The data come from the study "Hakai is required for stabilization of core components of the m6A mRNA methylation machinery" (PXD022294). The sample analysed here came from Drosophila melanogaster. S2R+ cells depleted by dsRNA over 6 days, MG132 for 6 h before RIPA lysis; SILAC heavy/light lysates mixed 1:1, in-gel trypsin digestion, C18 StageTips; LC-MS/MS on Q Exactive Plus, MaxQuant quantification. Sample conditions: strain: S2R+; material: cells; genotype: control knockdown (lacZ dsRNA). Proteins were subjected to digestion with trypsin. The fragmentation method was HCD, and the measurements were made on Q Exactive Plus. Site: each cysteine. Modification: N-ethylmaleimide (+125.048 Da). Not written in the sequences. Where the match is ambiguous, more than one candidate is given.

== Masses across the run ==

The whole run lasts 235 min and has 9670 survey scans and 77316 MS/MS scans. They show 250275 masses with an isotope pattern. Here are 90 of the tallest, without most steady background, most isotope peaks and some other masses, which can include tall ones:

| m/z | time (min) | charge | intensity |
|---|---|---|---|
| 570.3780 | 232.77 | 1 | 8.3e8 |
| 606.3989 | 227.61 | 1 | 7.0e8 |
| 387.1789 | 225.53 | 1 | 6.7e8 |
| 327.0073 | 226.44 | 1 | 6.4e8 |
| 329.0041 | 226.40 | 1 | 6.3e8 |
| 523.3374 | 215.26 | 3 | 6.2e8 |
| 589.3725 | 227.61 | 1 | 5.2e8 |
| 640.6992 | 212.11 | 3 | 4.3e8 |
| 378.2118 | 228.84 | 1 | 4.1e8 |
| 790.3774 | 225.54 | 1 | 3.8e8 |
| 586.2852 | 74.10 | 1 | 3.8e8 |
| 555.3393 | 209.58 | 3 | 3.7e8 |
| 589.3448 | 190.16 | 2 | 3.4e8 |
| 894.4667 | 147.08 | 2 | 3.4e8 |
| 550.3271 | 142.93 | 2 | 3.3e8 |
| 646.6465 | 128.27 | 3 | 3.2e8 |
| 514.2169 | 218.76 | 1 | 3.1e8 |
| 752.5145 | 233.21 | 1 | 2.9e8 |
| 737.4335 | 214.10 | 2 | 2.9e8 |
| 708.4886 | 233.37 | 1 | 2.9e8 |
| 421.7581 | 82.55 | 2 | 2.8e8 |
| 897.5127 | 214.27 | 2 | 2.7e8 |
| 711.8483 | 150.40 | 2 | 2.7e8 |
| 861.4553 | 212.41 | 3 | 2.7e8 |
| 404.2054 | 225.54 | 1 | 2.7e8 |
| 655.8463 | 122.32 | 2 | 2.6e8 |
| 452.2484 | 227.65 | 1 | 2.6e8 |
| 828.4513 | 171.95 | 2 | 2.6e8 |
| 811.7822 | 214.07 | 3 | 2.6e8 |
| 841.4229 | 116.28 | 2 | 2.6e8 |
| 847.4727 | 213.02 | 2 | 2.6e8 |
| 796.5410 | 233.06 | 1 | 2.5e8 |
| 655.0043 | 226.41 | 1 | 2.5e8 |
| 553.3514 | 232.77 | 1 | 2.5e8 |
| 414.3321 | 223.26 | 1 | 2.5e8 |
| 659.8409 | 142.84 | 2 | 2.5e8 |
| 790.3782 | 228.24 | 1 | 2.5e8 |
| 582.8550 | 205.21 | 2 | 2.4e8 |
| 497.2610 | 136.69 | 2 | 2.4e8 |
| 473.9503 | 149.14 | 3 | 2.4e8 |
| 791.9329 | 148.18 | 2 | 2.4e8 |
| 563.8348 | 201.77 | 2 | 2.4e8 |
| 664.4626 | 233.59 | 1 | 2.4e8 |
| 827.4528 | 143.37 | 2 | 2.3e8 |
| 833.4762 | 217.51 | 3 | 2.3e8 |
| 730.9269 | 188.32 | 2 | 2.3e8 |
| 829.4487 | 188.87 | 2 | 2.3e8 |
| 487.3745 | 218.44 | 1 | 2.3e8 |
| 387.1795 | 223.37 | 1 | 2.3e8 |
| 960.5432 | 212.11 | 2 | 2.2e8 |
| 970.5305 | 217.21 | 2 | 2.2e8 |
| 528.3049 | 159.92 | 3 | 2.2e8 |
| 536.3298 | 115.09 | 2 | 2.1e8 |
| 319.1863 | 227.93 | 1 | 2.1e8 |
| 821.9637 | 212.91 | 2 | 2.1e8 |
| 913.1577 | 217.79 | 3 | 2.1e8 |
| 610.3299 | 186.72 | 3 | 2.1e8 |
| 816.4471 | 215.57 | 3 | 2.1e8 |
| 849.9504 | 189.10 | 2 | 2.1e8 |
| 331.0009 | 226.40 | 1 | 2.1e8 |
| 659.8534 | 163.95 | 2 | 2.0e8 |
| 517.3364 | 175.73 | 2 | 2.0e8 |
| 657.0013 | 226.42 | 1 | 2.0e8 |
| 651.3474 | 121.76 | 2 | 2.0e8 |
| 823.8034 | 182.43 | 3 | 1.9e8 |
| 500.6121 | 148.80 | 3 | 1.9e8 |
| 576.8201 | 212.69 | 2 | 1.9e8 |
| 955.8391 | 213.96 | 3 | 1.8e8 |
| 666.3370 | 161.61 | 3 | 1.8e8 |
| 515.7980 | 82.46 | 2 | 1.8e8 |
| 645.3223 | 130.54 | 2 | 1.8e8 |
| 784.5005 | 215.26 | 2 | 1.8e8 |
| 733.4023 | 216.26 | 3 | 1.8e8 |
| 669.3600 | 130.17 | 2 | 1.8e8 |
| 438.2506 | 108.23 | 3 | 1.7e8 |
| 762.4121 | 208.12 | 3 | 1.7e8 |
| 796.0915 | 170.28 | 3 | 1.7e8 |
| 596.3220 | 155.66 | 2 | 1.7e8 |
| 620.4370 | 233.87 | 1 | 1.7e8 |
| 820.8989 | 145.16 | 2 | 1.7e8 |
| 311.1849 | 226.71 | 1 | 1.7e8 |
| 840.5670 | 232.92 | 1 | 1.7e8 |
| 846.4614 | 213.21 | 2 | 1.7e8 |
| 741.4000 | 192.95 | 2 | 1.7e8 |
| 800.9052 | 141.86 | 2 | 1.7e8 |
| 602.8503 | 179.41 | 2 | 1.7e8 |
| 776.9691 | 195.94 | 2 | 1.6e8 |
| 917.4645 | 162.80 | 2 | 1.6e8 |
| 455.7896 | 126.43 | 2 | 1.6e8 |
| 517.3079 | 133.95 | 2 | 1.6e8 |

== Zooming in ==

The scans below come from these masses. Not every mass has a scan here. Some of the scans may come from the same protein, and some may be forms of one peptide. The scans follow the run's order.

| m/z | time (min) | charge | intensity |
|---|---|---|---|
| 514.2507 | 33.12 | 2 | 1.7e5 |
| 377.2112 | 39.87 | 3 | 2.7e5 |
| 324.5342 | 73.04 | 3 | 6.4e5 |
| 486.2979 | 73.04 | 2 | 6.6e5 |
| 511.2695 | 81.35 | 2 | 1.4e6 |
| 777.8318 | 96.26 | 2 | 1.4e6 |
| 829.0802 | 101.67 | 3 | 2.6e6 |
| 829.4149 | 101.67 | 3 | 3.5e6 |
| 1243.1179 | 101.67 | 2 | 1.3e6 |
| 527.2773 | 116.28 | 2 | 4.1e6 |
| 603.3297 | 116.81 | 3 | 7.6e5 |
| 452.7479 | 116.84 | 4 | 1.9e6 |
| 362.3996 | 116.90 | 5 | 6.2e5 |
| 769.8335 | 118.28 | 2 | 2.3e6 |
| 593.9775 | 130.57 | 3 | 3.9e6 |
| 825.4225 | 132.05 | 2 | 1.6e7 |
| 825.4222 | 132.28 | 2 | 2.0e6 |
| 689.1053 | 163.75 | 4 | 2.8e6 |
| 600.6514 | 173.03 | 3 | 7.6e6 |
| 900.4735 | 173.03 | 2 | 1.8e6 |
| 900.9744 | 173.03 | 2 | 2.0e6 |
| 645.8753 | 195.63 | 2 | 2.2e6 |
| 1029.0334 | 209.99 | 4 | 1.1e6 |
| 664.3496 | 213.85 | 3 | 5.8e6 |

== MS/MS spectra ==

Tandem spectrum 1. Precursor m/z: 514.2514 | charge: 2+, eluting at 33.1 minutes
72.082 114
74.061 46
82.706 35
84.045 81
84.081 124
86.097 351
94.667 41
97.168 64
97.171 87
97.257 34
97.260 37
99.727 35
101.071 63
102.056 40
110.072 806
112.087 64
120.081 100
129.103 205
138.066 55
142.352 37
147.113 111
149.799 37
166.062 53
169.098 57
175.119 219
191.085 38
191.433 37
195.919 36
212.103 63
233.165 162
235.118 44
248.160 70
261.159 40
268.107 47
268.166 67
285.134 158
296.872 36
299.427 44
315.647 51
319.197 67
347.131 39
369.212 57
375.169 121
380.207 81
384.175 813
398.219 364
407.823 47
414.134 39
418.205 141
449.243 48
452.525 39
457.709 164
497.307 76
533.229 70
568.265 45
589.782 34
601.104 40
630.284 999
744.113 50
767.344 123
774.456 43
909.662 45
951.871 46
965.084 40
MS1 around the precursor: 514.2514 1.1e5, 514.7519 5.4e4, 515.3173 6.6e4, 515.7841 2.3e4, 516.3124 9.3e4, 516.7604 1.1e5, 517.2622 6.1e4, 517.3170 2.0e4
Peak annotations: y1 +R 175.119 | y3 +NE 418.205 | y4 +D 533.229 | y5 +P 630.284 | y5++ 315.647 | y6 +H 767.344 | y6++ 384.175 | y7++ +F 457.709 | b2 +IF 261.159 | b3 +H 398.219 | y6-H2O++ 375.169 | b3-H2O 380.207 | a2 233.165 | int(HP) 235.118 | int(FH) 285.134 | E-H2O immonium 84.045 | L/I immonium 86.097 | E immonium 102.056 | H immonium 110.072 | R-NH3 immonium 112.087 | F immonium 120.081
ID: IFHPDNER
How sure: 99%
Source protein: Rho GTPase activating protein at 18B, isoform C (RhoGAP18B, Q9VWL7)

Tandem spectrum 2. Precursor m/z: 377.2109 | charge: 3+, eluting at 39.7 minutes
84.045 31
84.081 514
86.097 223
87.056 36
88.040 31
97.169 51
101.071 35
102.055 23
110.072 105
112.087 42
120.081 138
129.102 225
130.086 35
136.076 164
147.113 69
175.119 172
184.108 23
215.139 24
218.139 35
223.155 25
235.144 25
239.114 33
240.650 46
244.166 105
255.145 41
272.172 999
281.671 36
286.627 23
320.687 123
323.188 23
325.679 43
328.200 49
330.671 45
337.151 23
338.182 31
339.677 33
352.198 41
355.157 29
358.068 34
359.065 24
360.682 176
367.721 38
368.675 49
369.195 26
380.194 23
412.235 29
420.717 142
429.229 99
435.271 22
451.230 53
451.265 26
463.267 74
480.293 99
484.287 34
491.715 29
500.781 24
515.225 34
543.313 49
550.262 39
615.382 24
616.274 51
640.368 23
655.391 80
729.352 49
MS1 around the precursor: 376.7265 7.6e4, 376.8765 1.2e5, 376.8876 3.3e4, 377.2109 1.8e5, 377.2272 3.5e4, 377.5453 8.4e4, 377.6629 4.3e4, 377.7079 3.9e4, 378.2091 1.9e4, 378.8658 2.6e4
Peak annotations: y1 +R 175.119 | y2 +P 272.172 | y4 +YD 550.262 | b4 480.293 | b4++ 240.650 | b7++ +VYD 429.229 | y2-NH3 255.145 | b4-NH3 463.267 | b5-NH3++ 281.671 | b7-NH3++ 420.717 | int(LT) 215.139 | int(TH) 239.114 | int(THV) 338.182 | int(LTH) 352.198 | int(LTHV) 451.265 | int(HVYD) 515.225 | K-NH3 immonium 84.081 | L/I immonium 86.097 | D immonium 88.040 | H immonium 110.072 | R-NH3 immonium 112.087 | Y immonium 136.076
ID: KLTHVYDPR picked at isotope +1
How sure: 95%
Source protein: Rho GTPase activating protein at 18B, isoform C (RhoGAP18B, Q9VWL7)

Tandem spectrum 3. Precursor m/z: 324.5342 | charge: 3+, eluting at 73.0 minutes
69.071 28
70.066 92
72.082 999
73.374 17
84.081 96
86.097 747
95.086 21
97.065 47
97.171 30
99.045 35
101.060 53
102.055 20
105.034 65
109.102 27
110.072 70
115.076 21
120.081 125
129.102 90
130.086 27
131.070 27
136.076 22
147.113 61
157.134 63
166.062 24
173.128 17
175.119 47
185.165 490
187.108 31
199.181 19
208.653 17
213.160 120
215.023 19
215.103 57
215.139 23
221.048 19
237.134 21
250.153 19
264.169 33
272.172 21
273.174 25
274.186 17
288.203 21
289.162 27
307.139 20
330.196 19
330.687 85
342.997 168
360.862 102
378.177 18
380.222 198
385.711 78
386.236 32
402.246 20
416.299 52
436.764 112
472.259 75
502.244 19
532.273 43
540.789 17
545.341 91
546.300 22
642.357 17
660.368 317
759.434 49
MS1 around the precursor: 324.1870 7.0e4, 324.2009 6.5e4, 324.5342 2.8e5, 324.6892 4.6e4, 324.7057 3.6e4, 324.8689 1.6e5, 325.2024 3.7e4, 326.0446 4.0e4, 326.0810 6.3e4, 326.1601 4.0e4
Peak annotations: y1 +K 147.113 | y3 +LR 416.299 | y3++ 208.653 | y4 +E 545.341 | y4++ 273.174 | y5 +D 660.368 | y5++ 330.687 | y6 +V 759.434 | y6++ 380.222 | y7++ +L 436.764 | b2 +VL 213.160 | y1-H2O 129.102 | y1-NH3 130.086 | y4-H2O++ 264.169 | y5-H2O 642.357 | a2 185.165 | int(VD-CO) 187.108 | int(VD) 215.103 | V immonium 72.082 | K-NH3 immonium 84.081 | L/I immonium 86.097 | E immonium 102.055
ID: VLVDELRK
How sure: 99%
Source protein: Rho GTPase activating protein at 18B, isoform C (RhoGAP18B, Q9VWL7)

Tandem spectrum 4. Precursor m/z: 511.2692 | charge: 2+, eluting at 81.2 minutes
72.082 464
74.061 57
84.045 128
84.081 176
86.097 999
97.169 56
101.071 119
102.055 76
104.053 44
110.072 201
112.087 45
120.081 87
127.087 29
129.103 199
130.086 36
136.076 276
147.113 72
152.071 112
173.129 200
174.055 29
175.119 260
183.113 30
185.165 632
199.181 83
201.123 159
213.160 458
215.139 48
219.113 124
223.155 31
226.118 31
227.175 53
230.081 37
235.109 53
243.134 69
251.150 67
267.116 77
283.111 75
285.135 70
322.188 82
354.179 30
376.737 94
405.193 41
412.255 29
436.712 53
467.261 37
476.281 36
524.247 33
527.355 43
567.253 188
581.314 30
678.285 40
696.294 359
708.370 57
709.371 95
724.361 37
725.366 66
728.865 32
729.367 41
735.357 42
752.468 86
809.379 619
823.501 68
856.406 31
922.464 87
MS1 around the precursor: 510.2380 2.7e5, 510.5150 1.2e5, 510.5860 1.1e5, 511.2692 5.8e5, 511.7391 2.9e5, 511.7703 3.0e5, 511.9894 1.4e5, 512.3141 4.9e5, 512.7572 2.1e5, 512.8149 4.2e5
Peak annotations: y1 +R 175.119 | y4 +NYD 567.253 | y5 +E 696.294 | y6 +I 809.379 | y6++ 405.193 | y7 +L 922.464 | b2 +VL 213.160 | y5-H2O 678.285 | a2 185.165 | int(LI-CO) 199.181 | int(IE-CO) 215.139 | int(LI) 227.175 | int(IE) 243.134 | V immonium 72.082 | E-H2O immonium 84.045 | L/I immonium 86.097 | E immonium 102.055 | R-NH3 immonium 112.087 | Y immonium 136.076
ID: VLIENYDR
How sure: 99%
Source protein: Rho GTPase activating protein at 18B, isoform C (RhoGAP18B, Q9VWL7)

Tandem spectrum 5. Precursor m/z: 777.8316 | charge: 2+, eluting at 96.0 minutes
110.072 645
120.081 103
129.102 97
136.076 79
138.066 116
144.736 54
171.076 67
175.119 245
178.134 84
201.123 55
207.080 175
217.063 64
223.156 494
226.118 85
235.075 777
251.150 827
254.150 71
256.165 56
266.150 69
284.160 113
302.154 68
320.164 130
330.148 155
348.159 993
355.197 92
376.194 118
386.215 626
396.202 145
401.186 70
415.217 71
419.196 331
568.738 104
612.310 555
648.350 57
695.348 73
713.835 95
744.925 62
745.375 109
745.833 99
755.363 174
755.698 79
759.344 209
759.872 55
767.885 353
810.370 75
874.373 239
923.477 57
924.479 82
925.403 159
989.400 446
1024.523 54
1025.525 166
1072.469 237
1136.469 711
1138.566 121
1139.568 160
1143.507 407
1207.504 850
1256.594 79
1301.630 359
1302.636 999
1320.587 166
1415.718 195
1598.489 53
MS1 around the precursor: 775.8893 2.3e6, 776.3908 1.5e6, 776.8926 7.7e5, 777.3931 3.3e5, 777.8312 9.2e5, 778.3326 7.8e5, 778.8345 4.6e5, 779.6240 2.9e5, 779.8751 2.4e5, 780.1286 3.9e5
Peak annotations: y1 +R 175.119 | y3 +PN 386.215 | y5 +PE 612.310 | y6 +M[Oxidation] 759.344 | y7 +D 874.373 | y8 +D 989.400 | y9 +F 1136.469 | y9++ 568.738 | y10 +A 1207.504 | y11 +L 1320.587 | b2 +M[Oxidation]S 235.075 | b3 +L 348.159 | b4 +A 419.196 | y6-CH4SO 695.348 | y7-CH4SO 810.370 | y8-CH4SO 925.403 | y9-CH4SO 1072.469 | y10-CH4SO 1143.507 | y11-CH4SO 1256.594 | b2-CH4SO 171.076 | b2-H2O 217.063 | b3-CH4SO 284.160 | b3-H2O 330.148 | b4-CH4SO 355.197 | b4-H2O 401.186 | a2 207.080 | a3 320.164 | parent-CH4SO++ 745.833 | int(SL) 201.123 | F immonium 120.081
ID: M[Oxidation]SLAFDDM[Oxidation]PEPNR
How sure: 99%
Source protein: Rho GTPase activating protein at 18B, isoform C (RhoGAP18B, Q9VWL7)

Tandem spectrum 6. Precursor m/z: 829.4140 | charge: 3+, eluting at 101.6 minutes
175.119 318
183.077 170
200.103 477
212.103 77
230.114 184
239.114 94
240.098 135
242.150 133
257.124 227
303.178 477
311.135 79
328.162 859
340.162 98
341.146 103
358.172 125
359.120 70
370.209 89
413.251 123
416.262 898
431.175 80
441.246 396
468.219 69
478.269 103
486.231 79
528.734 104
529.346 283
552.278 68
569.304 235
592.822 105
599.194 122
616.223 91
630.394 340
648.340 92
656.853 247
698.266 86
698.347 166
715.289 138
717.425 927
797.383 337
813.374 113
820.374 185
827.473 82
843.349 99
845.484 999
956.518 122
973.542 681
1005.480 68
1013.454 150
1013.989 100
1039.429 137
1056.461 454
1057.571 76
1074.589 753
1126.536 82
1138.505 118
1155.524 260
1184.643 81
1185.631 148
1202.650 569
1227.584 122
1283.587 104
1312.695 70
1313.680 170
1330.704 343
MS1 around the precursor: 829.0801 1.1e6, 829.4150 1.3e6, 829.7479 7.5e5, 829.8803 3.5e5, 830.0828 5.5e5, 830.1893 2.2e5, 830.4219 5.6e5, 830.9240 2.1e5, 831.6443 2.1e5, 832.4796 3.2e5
Peak annotations: y1 +R 175.119 | y2 +Q 303.178 | y3 +L 416.262 | y4 +I 529.346 | y5 +T 630.394 | y6 +S 717.425 | y7 +Q 845.484 | y8 +Q 973.542 | y9 +T 1074.589 | y10 +Q 1202.650 | y11 +Q 1330.704 | b2 +AQ 200.103 | b3 +Q 328.162 | b4 +I 441.246 | b5 +Q 569.304 | b6 +E 698.347 | b7 +D 813.374 | b9 +NE 1056.461 | b10 +V 1155.524 | b11 +Q 1283.587 | y7-H2O 827.473 | y8-NH3 956.518 | y8-H2O++ 478.269 | y9-NH3 1057.571 | y10-H2O 1184.643 | y10-NH3 1185.631 | y10-H2O++ 592.822 | y11-H2O 1312.695 | y11-NH3 1313.680 | y11-H2O++ 656.853 | y17-H2O++ 1013.989 | b2-NH3 183.077 | b3-NH3 311.135 | b5-NH3 552.278 | b9-NH3 1039.429 | b10-NH3 1138.505 | a4 413.251 | int(QT-H2O) 212.103 | int(QT) 230.114 | int(QI) 242.150 | int(QQ) 257.124 | int(QQT-H2O) 340.162 | int(QQT) 358.172 | int(EDN) 359.120 | int(QQI) 370.209 | int(QQTQ) 486.231
ID: AQQIQEDNEVQQTQQSTILQR picked at isotope +1
How sure: 99%
Source protein: Rho GTPase activating protein at 18B, isoform C (RhoGAP18B, Q9VWL7)

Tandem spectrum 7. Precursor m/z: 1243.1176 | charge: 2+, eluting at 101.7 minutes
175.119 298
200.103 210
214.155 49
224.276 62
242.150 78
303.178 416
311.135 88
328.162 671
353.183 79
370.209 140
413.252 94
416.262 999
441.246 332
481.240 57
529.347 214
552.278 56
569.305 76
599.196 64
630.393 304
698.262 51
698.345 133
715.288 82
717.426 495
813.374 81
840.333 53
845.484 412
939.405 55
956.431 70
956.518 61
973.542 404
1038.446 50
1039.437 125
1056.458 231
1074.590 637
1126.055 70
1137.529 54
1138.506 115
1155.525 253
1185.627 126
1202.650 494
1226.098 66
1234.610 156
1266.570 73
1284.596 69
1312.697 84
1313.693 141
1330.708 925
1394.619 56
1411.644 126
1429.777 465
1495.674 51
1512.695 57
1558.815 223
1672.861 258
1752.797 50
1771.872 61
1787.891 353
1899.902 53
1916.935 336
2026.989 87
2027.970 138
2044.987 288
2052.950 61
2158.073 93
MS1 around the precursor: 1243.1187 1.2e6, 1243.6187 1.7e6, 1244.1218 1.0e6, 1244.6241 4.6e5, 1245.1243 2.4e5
Peak annotations: y1 +R 175.119 | y2 +Q 303.178 | y3 +L 416.262 | y4 +I 529.347 | y5 +T 630.393 | y6 +S 717.426 | y7 +Q 845.484 | y8 +Q 973.542 | y9 +T 1074.590 | y10 +Q 1202.650 | y11 +Q 1330.708 | y12 +V 1429.777 | y13 +E 1558.815 | y14 +N 1672.861 | y15 +D 1787.891 | y16 +E 1916.935 | y17 +Q 2044.987 | y18 +I 2158.073 | b2 +AQ 200.103 | b3 +Q 328.162 | b4 +I 441.246 | b5 +Q 569.305 | b6 +E 698.345 | b7 +D 813.374 | b9 +NE 1056.458 | b10 +V 1155.525 | b12 +QQ 1411.644 | b13 +T 1512.695 | y8-NH3 956.518 | y10-NH3 1185.627 | y11-H2O 1312.697 | y11-NH3 1313.693 | y16-NH3 1899.902 | y17-H2O 2026.989 | y17-NH3 2027.970 | b3-NH3 311.135 | b5-NH3 552.278 | b9-H2O 1038.446 | b9-NH3 1039.437 | b10-NH3 1138.506 | b11-NH3 1266.570 | b12-NH3 1394.619 | b13-NH3 1495.674 | b18-NH3 2052.950 | a4 413.252 | parent-NH3++ 1234.610 | int(QI-CO) 214.155 | int(QI) 242.150 | int(QQI) 370.209
ID: AQQIQEDNEVQQTQQSTILQR
How sure: 99%
Source protein: Rho GTPase activating protein at 18B, isoform C (RhoGAP18B, Q9VWL7)

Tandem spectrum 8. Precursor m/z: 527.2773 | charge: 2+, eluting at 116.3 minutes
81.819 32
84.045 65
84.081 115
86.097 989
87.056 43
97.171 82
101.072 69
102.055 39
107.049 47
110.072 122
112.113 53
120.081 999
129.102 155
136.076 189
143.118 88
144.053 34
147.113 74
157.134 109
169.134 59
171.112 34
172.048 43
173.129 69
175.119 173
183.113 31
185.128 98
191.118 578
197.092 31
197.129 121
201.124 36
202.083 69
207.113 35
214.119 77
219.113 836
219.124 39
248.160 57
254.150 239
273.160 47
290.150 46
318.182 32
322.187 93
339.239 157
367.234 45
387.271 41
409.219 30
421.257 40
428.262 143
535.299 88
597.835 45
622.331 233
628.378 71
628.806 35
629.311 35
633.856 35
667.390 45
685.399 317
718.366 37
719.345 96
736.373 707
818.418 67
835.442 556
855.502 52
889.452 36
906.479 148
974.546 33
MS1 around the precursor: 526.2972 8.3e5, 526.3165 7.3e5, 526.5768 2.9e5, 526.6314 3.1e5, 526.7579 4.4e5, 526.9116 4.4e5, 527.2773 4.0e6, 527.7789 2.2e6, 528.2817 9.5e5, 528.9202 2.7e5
Peak annotations: y1 +R 175.119 | y2 +F 322.187 | y3 +V 421.257 | y4 +N 535.299 | y5 +S 622.331 | y6 +N 736.373 | y7 +V 835.442 | y8 +A 906.479 | b2 +FA 219.113 | b3 +V 318.182 | y6-H2O 718.366 | y6-NH3 719.345 | y7-NH3 818.418 | y7-H2O++ 409.219 | y8-NH3 889.452 | a2 191.118 | int(AV-CO) 143.118 | int(AV) 171.112 | int(NS) 202.083 | int(VN) 214.119 | N immonium 87.056 | F immonium 120.081
ID: FAVNSNVFR
How sure: 99%
Source protein: Rho GTPase activating protein at 18B, isoform C (RhoGAP18B, Q9VWL7)

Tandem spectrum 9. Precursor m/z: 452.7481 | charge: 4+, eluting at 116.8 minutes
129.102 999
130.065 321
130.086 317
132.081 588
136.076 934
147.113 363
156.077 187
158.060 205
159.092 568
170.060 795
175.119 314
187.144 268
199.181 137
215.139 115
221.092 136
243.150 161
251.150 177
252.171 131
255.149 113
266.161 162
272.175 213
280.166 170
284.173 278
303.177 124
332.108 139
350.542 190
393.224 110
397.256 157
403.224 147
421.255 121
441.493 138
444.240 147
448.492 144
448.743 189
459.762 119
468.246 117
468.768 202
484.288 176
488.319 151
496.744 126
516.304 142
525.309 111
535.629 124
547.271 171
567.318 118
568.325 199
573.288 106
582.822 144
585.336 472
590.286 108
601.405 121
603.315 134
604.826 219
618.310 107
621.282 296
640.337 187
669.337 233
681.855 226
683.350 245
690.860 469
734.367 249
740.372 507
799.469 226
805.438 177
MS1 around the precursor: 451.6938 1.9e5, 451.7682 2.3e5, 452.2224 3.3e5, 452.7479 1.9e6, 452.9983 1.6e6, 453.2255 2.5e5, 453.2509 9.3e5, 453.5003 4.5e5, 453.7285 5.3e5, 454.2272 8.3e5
Peak annotations: y1 +K 147.113 | y2 +H 284.173 | y3 +L 397.256 | y4 +S 484.288 | y5 +T 585.336 | y7 +TL 799.469 | y8++ +H 468.768 | y9++ +I 525.309 | y9+++ 350.542 | y10++ +D 582.822 | y11++ +D 640.337 | y12++ +T 690.860 | y1-H2O 129.102 | y1-NH3 130.086 | y2-H2O 266.161 | y8-H2O++ 459.762 | y9-H2O++ 516.304 | y12-H2O++ 681.855 | b8-NH3++ 496.744 | b9-NH3++ 547.271 | b10-H2O++ 603.315 | a2 272.175 | parent-NH3++++ 448.492 | int(TDD) 332.108 | W immonium 159.092 | parent-NH3++++ isotope 448.743
ID: WLKTDDIHTLTSLHK
How sure: 99%
Source protein: Rho GTPase activating protein at 18B, isoform C (RhoGAP18B, Q9VWL7)

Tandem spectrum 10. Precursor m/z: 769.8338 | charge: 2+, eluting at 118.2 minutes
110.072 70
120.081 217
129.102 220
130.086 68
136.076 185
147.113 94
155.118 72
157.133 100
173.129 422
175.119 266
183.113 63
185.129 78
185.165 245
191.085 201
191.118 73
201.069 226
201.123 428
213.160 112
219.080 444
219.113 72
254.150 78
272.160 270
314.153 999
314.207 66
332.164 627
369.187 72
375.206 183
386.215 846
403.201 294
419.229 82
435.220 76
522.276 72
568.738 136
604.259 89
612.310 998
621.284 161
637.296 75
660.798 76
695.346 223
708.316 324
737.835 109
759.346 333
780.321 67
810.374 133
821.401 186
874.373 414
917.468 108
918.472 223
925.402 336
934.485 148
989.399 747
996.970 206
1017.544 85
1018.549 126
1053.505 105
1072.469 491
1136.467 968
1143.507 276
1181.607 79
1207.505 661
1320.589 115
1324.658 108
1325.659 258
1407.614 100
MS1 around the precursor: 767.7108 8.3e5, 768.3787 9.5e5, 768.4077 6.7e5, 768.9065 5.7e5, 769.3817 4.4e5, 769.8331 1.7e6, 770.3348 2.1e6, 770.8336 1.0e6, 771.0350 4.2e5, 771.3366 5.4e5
Compared with scan 5, the neutral mass is about 16.00 Da lighter. Recurring here: that scan's y5, y6, y7, y8, y9, y9++, y10 and y11. Moved by the same mass: scan 5's b2 to 219.080, b3 to 332.164, b4 to 403.201.
Peak annotations: y1 +R 175.119 | y3 +PN 386.215 | y5 +PE 612.310 | y6 +M[Oxidation] 759.346 | y7 +D 874.373 | y8 +D 989.399 | y9 +F 1136.467 | y9++ 568.738 | y10 +A 1207.505 | y10++ 604.259 | y11 +L 1320.589 | y11++ 660.798 | y12 +S 1407.614 | b2 +MS 219.080 | b3 +L 332.164 | b4 +A 403.201 | b7 +FDD 780.321 | y3-NH3 369.187 | y6-CH4SO 695.346 | y7-CH4SO 810.374 | y8-CH4SO 925.402 | y9-CH4SO 1072.469 | y10-CH4SO 1143.507 | b2-H2O 201.069 | b3-H2O 314.153 | a2 191.085 | a4 375.206 | parent-CH4SO++ 737.835 | int(LA-CO) 157.133 | int(SL-CO) 173.129 | int(SL-H2O) 183.113 | int(LA) 185.129 | int(AF-CO) 191.118 | int(SL) 201.123 | int(AF) 219.113 | int(SLA-H2O) 254.150 | int(SLA) 272.160 | int(SLAF) 419.229 | F immonium 120.081
ID: MSLAFDDM[Oxidation]PEPNR
How sure: 99%
Source protein: Rho GTPase activating protein at 18B, isoform C (RhoGAP18B, Q9VWL7)

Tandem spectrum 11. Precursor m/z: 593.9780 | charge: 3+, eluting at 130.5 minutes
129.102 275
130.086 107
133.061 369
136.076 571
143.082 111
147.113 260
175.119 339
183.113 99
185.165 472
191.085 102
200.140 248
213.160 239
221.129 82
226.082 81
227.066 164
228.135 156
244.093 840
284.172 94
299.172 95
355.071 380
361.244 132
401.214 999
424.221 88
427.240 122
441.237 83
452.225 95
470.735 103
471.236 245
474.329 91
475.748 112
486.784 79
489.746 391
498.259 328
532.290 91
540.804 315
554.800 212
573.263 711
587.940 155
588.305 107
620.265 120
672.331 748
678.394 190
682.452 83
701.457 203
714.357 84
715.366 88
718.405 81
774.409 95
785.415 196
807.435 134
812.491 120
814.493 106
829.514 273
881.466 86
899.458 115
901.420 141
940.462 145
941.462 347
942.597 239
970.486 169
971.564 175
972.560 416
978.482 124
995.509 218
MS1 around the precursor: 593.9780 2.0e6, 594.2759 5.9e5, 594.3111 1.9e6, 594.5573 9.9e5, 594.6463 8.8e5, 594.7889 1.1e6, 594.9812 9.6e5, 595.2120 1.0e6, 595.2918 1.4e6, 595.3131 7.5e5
Peak annotations: no assignments
ID: not identified

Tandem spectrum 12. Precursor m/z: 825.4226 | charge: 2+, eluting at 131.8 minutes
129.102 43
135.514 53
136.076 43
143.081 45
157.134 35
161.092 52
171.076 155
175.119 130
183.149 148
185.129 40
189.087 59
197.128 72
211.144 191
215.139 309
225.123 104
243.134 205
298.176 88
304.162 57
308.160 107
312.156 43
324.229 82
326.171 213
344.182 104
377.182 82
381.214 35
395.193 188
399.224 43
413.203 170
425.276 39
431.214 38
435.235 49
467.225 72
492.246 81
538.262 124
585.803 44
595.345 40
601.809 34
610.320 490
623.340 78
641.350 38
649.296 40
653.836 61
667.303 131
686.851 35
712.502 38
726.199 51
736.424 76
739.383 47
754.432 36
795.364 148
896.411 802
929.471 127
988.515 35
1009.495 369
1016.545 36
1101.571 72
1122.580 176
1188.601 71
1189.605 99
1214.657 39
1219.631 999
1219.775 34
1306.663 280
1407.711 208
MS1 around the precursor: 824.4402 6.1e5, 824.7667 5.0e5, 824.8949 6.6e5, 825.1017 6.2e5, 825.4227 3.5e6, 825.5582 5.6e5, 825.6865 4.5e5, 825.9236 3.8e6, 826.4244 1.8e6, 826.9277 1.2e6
Peak annotations: y1 +R 175.119 | y2 +E 304.162 | y3 +Y 467.225 | y4 +A 538.262 | y5 +E 667.303 | y6 +Q 795.364 | y7 +T 896.411 | y8 +I 1009.495 | y9 +L 1122.580 | y10 +P 1219.631 | y10++ 610.320 | y11 +S 1306.663 | y11++ 653.836 | y12 +T 1407.711 | b2 +EL 243.134 | b3 +T 344.182 | b4 +S 431.214 | b6 +PL 641.350 | b7 +I 754.432 | y5-H2O 649.296 | y10-NH3++ 601.809 | b2-H2O 225.123 | b3-H2O 326.171 | b4-H2O 413.203 | b6-H2O 623.340 | b7-H2O 736.424 | a2 215.139 | int(TS-CO) 161.092 | int(TS-H2O) 171.076 | int(PL-CO) 183.149 | int(TS) 189.087 | int(PL) 211.144 | int(SPL) 298.176 | int(PLI) 324.229 | int(LTSP) 399.224 | int(PLIT) 425.276 | Y immonium 136.076
ID: ELTSPLITQEAYER
How sure: 99%
Source protein: Rho GTPase activating protein at 18B, isoform C (RhoGAP18B, Q9VWL7)

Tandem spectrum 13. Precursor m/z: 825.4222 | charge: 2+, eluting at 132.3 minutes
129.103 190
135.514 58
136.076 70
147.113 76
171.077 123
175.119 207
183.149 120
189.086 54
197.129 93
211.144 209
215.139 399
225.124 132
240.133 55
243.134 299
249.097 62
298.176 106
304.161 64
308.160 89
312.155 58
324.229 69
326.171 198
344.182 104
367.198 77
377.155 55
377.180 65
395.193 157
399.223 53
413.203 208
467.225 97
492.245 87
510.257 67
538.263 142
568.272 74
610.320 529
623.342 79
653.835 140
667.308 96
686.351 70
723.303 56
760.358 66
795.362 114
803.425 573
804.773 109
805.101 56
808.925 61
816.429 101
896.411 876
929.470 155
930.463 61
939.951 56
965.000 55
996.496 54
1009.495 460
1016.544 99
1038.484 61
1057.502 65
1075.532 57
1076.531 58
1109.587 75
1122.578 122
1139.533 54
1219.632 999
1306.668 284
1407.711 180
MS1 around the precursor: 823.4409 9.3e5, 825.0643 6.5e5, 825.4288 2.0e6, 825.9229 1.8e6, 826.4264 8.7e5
The same precursor as scan 12 and at about the same time. The peaks in common include scan 12's y7, y8, y9, y10, y10++, y11, y11++ and y12.
Peak annotations: y1 +R 175.119 | y2 +E 304.161 | y3 +Y 467.225 | y4 +A 538.263 | y5 +E 667.308 | y6 +Q 795.362 | y7 +T 896.411 | y8 +I 1009.495 | y9 +L 1122.578 | y10 +P 1219.632 | y10++ 610.320 | y11 +S 1306.668 | y11++ 653.835 | y12 +T 1407.711 | b2 +EL 243.134 | b3 +T 344.182 | b2-H2O 225.124 | b3-H2O 326.171 | b4-H2O 413.203 | b5-H2O 510.257 | b6-H2O 623.342 | a2 215.139 | int(TS-H2O) 171.077 | int(PL-CO) 183.149 | int(TS) 189.086 | int(PL) 211.144 | int(SPL) 298.176 | int(PLI) 324.229 | int(LTSP) 399.223 | Y immonium 136.076
ID: ELTSPLITQEAYER
How sure: 99%
Source protein: Rho GTPase activating protein at 18B, isoform C (RhoGAP18B, Q9VWL7)

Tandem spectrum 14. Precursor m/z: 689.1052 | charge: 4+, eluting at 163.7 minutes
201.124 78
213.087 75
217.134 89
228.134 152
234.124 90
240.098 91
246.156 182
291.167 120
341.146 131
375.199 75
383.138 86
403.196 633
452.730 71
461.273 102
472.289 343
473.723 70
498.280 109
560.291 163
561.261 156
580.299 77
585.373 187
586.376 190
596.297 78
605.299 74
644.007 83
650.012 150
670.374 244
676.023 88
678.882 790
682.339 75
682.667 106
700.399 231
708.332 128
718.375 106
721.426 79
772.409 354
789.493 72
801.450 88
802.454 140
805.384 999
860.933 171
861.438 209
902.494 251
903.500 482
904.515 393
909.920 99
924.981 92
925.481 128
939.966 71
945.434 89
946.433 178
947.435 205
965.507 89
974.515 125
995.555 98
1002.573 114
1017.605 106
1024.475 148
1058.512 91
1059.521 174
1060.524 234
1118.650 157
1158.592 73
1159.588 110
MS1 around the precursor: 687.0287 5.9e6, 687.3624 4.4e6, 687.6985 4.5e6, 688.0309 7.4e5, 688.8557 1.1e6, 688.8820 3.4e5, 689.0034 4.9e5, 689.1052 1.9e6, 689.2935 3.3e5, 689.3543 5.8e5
Peak annotations: no assignments
ID: no peptide assigned

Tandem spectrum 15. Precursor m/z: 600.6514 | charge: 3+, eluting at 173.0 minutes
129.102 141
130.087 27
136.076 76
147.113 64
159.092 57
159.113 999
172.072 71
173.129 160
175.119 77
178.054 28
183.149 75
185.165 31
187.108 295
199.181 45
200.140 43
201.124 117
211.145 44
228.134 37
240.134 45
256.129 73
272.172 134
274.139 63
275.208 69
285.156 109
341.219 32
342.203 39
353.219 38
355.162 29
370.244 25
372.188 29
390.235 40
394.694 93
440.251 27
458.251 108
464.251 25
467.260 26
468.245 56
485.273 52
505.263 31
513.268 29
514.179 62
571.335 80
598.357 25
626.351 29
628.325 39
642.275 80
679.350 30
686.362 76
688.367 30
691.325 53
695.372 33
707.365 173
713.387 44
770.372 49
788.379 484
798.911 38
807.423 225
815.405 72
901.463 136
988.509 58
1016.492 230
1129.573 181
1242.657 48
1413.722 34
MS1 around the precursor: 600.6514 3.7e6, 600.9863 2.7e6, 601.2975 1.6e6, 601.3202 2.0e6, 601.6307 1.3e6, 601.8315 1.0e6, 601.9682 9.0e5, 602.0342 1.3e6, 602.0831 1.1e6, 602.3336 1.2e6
Peak annotations: y1 +K 147.113 | y2 +K 275.208 | y3 +D 390.235 | y4 +D 505.263 | y6 +GE 691.325 | y7 +P 788.379 | y7++ 394.694 | y8 +L 901.463 | y9 +D 1016.492 | y10 +L 1129.573 | y11 +L 1242.657 | y13 +GN 1413.722 | y13++ 707.365 | y15++ +SI 807.423 | b2 +SV 187.108 | b3 +S 274.139 | y1-H2O 129.102 | y1-NH3 130.087 | y7-H2O 770.372 | y15-NH3++ 798.911 | b3-H2O 256.129 | a2 159.113 | int(GN) 172.072 | int(SI-CO) 173.129 | int(LP-CO) 183.149 | int(NL-CO) 200.140 | int(SI) 201.124 | int(LP) 211.145 | int(NL) 228.134 | int(IGN) 285.156 | int(NLL) 341.219 | int(LLD) 342.203 | int(SIGN) 372.188 | int(PGEDD) 514.179 | int(PGEDDK) 642.275
ID: SVSIGNLLDLPGEDDKK
How sure: 99%
Source protein: Rho GTPase activating protein at 18B, isoform C (RhoGAP18B, Q9VWL7)

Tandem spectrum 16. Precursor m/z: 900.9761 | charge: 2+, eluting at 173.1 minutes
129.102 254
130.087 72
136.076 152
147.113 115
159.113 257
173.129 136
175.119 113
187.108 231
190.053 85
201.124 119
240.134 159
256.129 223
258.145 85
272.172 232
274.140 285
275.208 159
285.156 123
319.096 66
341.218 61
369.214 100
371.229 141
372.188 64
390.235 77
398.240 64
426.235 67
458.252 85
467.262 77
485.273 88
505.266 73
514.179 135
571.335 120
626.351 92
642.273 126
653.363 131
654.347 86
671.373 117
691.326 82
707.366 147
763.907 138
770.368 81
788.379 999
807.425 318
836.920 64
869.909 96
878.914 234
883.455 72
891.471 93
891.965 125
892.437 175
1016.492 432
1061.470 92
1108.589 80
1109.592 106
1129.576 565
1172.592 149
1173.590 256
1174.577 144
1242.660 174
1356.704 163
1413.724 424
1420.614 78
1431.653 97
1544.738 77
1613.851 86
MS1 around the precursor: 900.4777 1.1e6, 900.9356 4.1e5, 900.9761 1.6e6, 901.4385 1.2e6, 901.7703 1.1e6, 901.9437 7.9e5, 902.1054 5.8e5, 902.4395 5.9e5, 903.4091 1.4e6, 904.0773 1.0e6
Peak annotations: y1 +K 147.113 | y2 +K 275.208 | y3 +D 390.235 | y4 +D 505.266 | y6 +GE 691.326 | y7 +P 788.379 | y9 +DL 1016.492 | y10 +L 1129.576 | y11 +L 1242.660 | y12 +N 1356.704 | y13 +G 1413.724 | y13++ 707.366 | y14++ +I 763.907 | y15 +S 1613.851 | y15++ 807.425 | b2 +SV 187.108 | b3 +S 274.140 | b7 671.373 | y1-H2O 129.102 | y1-NH3 130.087 | y7-H2O 770.368 | y8-H2O 883.455 | b3-H2O 256.129 | b4-H2O 369.214 | b5-H2O 426.235 | b7-H2O 653.363 | b7-NH3 654.347 | a2 159.113 | parent-H2O++ 891.471 | parent-NH3++ 891.965 | int(SI-CO) 173.129 | int(SI) 201.124 | int(SIG-H2O) 240.134 | int(SIG) 258.145 | int(IGN) 285.156 | int(NLL) 341.218 | int(SIGN) 372.188 | int(IGNL) 398.240 | int(PGEDD) 514.179 | int(PGEDDK) 642.273
ID: SVSIGNLLDLPGEDDKK picked at isotope +1
How sure: 99%
Source protein: Rho GTPase activating protein at 18B, isoform C (RhoGAP18B, Q9VWL7)

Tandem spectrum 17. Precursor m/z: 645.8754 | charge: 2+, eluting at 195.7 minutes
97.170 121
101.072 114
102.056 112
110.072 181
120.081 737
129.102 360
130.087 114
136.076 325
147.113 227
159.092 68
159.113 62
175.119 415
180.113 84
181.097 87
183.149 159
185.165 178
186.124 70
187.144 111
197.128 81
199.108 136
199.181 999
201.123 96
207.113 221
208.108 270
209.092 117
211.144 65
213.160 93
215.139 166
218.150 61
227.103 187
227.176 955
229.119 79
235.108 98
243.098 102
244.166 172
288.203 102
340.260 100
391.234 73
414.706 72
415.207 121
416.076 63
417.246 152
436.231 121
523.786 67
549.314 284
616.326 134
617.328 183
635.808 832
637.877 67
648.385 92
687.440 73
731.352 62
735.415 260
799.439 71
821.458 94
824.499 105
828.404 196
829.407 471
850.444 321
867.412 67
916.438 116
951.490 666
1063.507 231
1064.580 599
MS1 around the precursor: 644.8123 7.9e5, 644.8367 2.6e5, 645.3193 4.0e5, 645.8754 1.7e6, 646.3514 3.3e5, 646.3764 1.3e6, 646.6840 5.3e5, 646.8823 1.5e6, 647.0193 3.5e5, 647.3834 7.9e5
Peak annotations: y1 +R 175.119 | y3 +AW[Trp->Kynurenin] 436.231 | y4 +L 549.314 | y5 +V 648.385 | y6 +S 735.415 | y7 +D 850.444 | y8 +T 951.490 | y9 +L 1064.580 | b2 +LL 227.176 | b3 +L 340.260 | y9-H2O++ 523.786 | a2 199.181 | W immonium 159.092
ID: LLLTDSVLAW[Trp->Kynurenin]R
How sure: 90%
Source protein: Rho GTPase activating protein at 18B, isoform C (RhoGAP18B, Q9VWL7)

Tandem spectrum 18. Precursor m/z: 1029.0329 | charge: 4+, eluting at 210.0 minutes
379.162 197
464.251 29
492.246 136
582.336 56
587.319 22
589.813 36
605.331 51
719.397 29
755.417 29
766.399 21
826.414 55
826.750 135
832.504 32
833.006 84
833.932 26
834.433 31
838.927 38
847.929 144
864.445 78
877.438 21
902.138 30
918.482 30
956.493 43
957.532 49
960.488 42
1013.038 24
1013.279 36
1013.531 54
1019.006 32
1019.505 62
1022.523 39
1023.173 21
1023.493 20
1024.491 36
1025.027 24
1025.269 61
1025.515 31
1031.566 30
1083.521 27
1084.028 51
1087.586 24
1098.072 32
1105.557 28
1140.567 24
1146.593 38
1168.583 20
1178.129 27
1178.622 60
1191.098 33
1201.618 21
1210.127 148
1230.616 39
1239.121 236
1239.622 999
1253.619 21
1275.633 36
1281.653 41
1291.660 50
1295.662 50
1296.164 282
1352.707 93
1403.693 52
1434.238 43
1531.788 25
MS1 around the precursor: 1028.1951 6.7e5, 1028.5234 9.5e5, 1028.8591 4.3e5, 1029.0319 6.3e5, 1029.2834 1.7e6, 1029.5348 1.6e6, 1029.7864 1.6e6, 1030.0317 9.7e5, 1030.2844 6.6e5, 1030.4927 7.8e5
Peak annotations: y5 582.336 | y6 +H 719.397 | y17++ 960.488 | y22++ 1210.127 | y23++ +Y 1291.660 | b7 755.417 | b8 +Y 918.482 | b9 +L 1031.566 | b10 +D 1146.593 | b11 +E 1275.633 | b12 +Q 1403.693 | b13 +K 1531.788 | b13++ 766.399 | b14++ +Y 847.929 | y19-H2O++ 1022.523 | y22-CH4SO++ 1178.129 | y22-NH3++ 1201.618 | b14-H2O++ 838.927 | y22-CH4SO++ isotope 1178.622
ID: RGQVNSLYLDEQKYPLFAAPLSALELNM[Oxidation]TDHPNVPR
How sure: 90%
Source protein: Rho GTPase activating protein at 18B, isoform C (RhoGAP18B, Q9VWL7)

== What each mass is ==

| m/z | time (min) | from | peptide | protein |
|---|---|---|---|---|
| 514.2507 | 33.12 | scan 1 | IFHPDNER | RhoGAP18B |
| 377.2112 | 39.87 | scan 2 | KLTHVYDPR picked at isotope +1 | RhoGAP18B |
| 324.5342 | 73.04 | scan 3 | VLVDELRK | RhoGAP18B |
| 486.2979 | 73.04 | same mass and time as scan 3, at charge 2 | VLVDELRK | RhoGAP18B |
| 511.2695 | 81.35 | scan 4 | VLIENYDR | RhoGAP18B |
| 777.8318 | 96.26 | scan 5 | M[Oxidation]SLAFDDM[Oxidation]PEPNR | RhoGAP18B |
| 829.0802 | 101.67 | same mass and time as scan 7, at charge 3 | AQQIQEDNEVQQTQQSTILQR | RhoGAP18B |
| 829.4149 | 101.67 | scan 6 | AQQIQEDNEVQQTQQSTILQR picked at isotope +1 | RhoGAP18B |
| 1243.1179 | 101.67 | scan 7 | AQQIQEDNEVQQTQQSTILQR | RhoGAP18B |
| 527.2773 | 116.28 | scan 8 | FAVNSNVFR | RhoGAP18B |
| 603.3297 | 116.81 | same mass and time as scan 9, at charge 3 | WLKTDDIHTLTSLHK | RhoGAP18B |
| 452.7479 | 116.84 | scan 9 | WLKTDDIHTLTSLHK | RhoGAP18B |
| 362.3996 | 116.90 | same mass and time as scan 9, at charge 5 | WLKTDDIHTLTSLHK | RhoGAP18B |
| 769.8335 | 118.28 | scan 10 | MSLAFDDM[Oxidation]PEPNR | RhoGAP18B |
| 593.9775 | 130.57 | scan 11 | unlabelled | - |
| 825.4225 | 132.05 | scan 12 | ELTSPLITQEAYER | RhoGAP18B |
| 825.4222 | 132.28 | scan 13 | ELTSPLITQEAYER | RhoGAP18B |
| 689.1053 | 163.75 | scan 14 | unlabelled | - |
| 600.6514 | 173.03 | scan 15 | SVSIGNLLDLPGEDDKK | RhoGAP18B |
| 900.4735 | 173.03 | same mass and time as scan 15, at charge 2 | SVSIGNLLDLPGEDDKK | RhoGAP18B |
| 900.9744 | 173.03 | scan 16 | SVSIGNLLDLPGEDDKK picked at isotope +1 | RhoGAP18B |
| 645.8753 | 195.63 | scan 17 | LLLTDSVLAW[Trp->Kynurenin]R | RhoGAP18B |
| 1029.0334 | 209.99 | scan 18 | RGQVNSLYLDEQKYPLFAAPLSALELNM[Oxidation]TDHPNVPR | RhoGAP18B |
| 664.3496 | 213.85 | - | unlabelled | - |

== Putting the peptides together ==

- Scans 1, 2, 3, 4, 5, 6, 7, 8, 9, 10, 12, 13, 15, 16, 17 and 18: 12 peptides of Rho GTPase activating protein at 18B, isoform C (RhoGAP18B, Q9VWL7). These scans cover residues 1000-1010, 1035-1055, 1058-1074, 1084-1092, 1107-1142, 1170-1201, 1206-1219, 1233-1245 and 1299-1314 of its 1317 residues.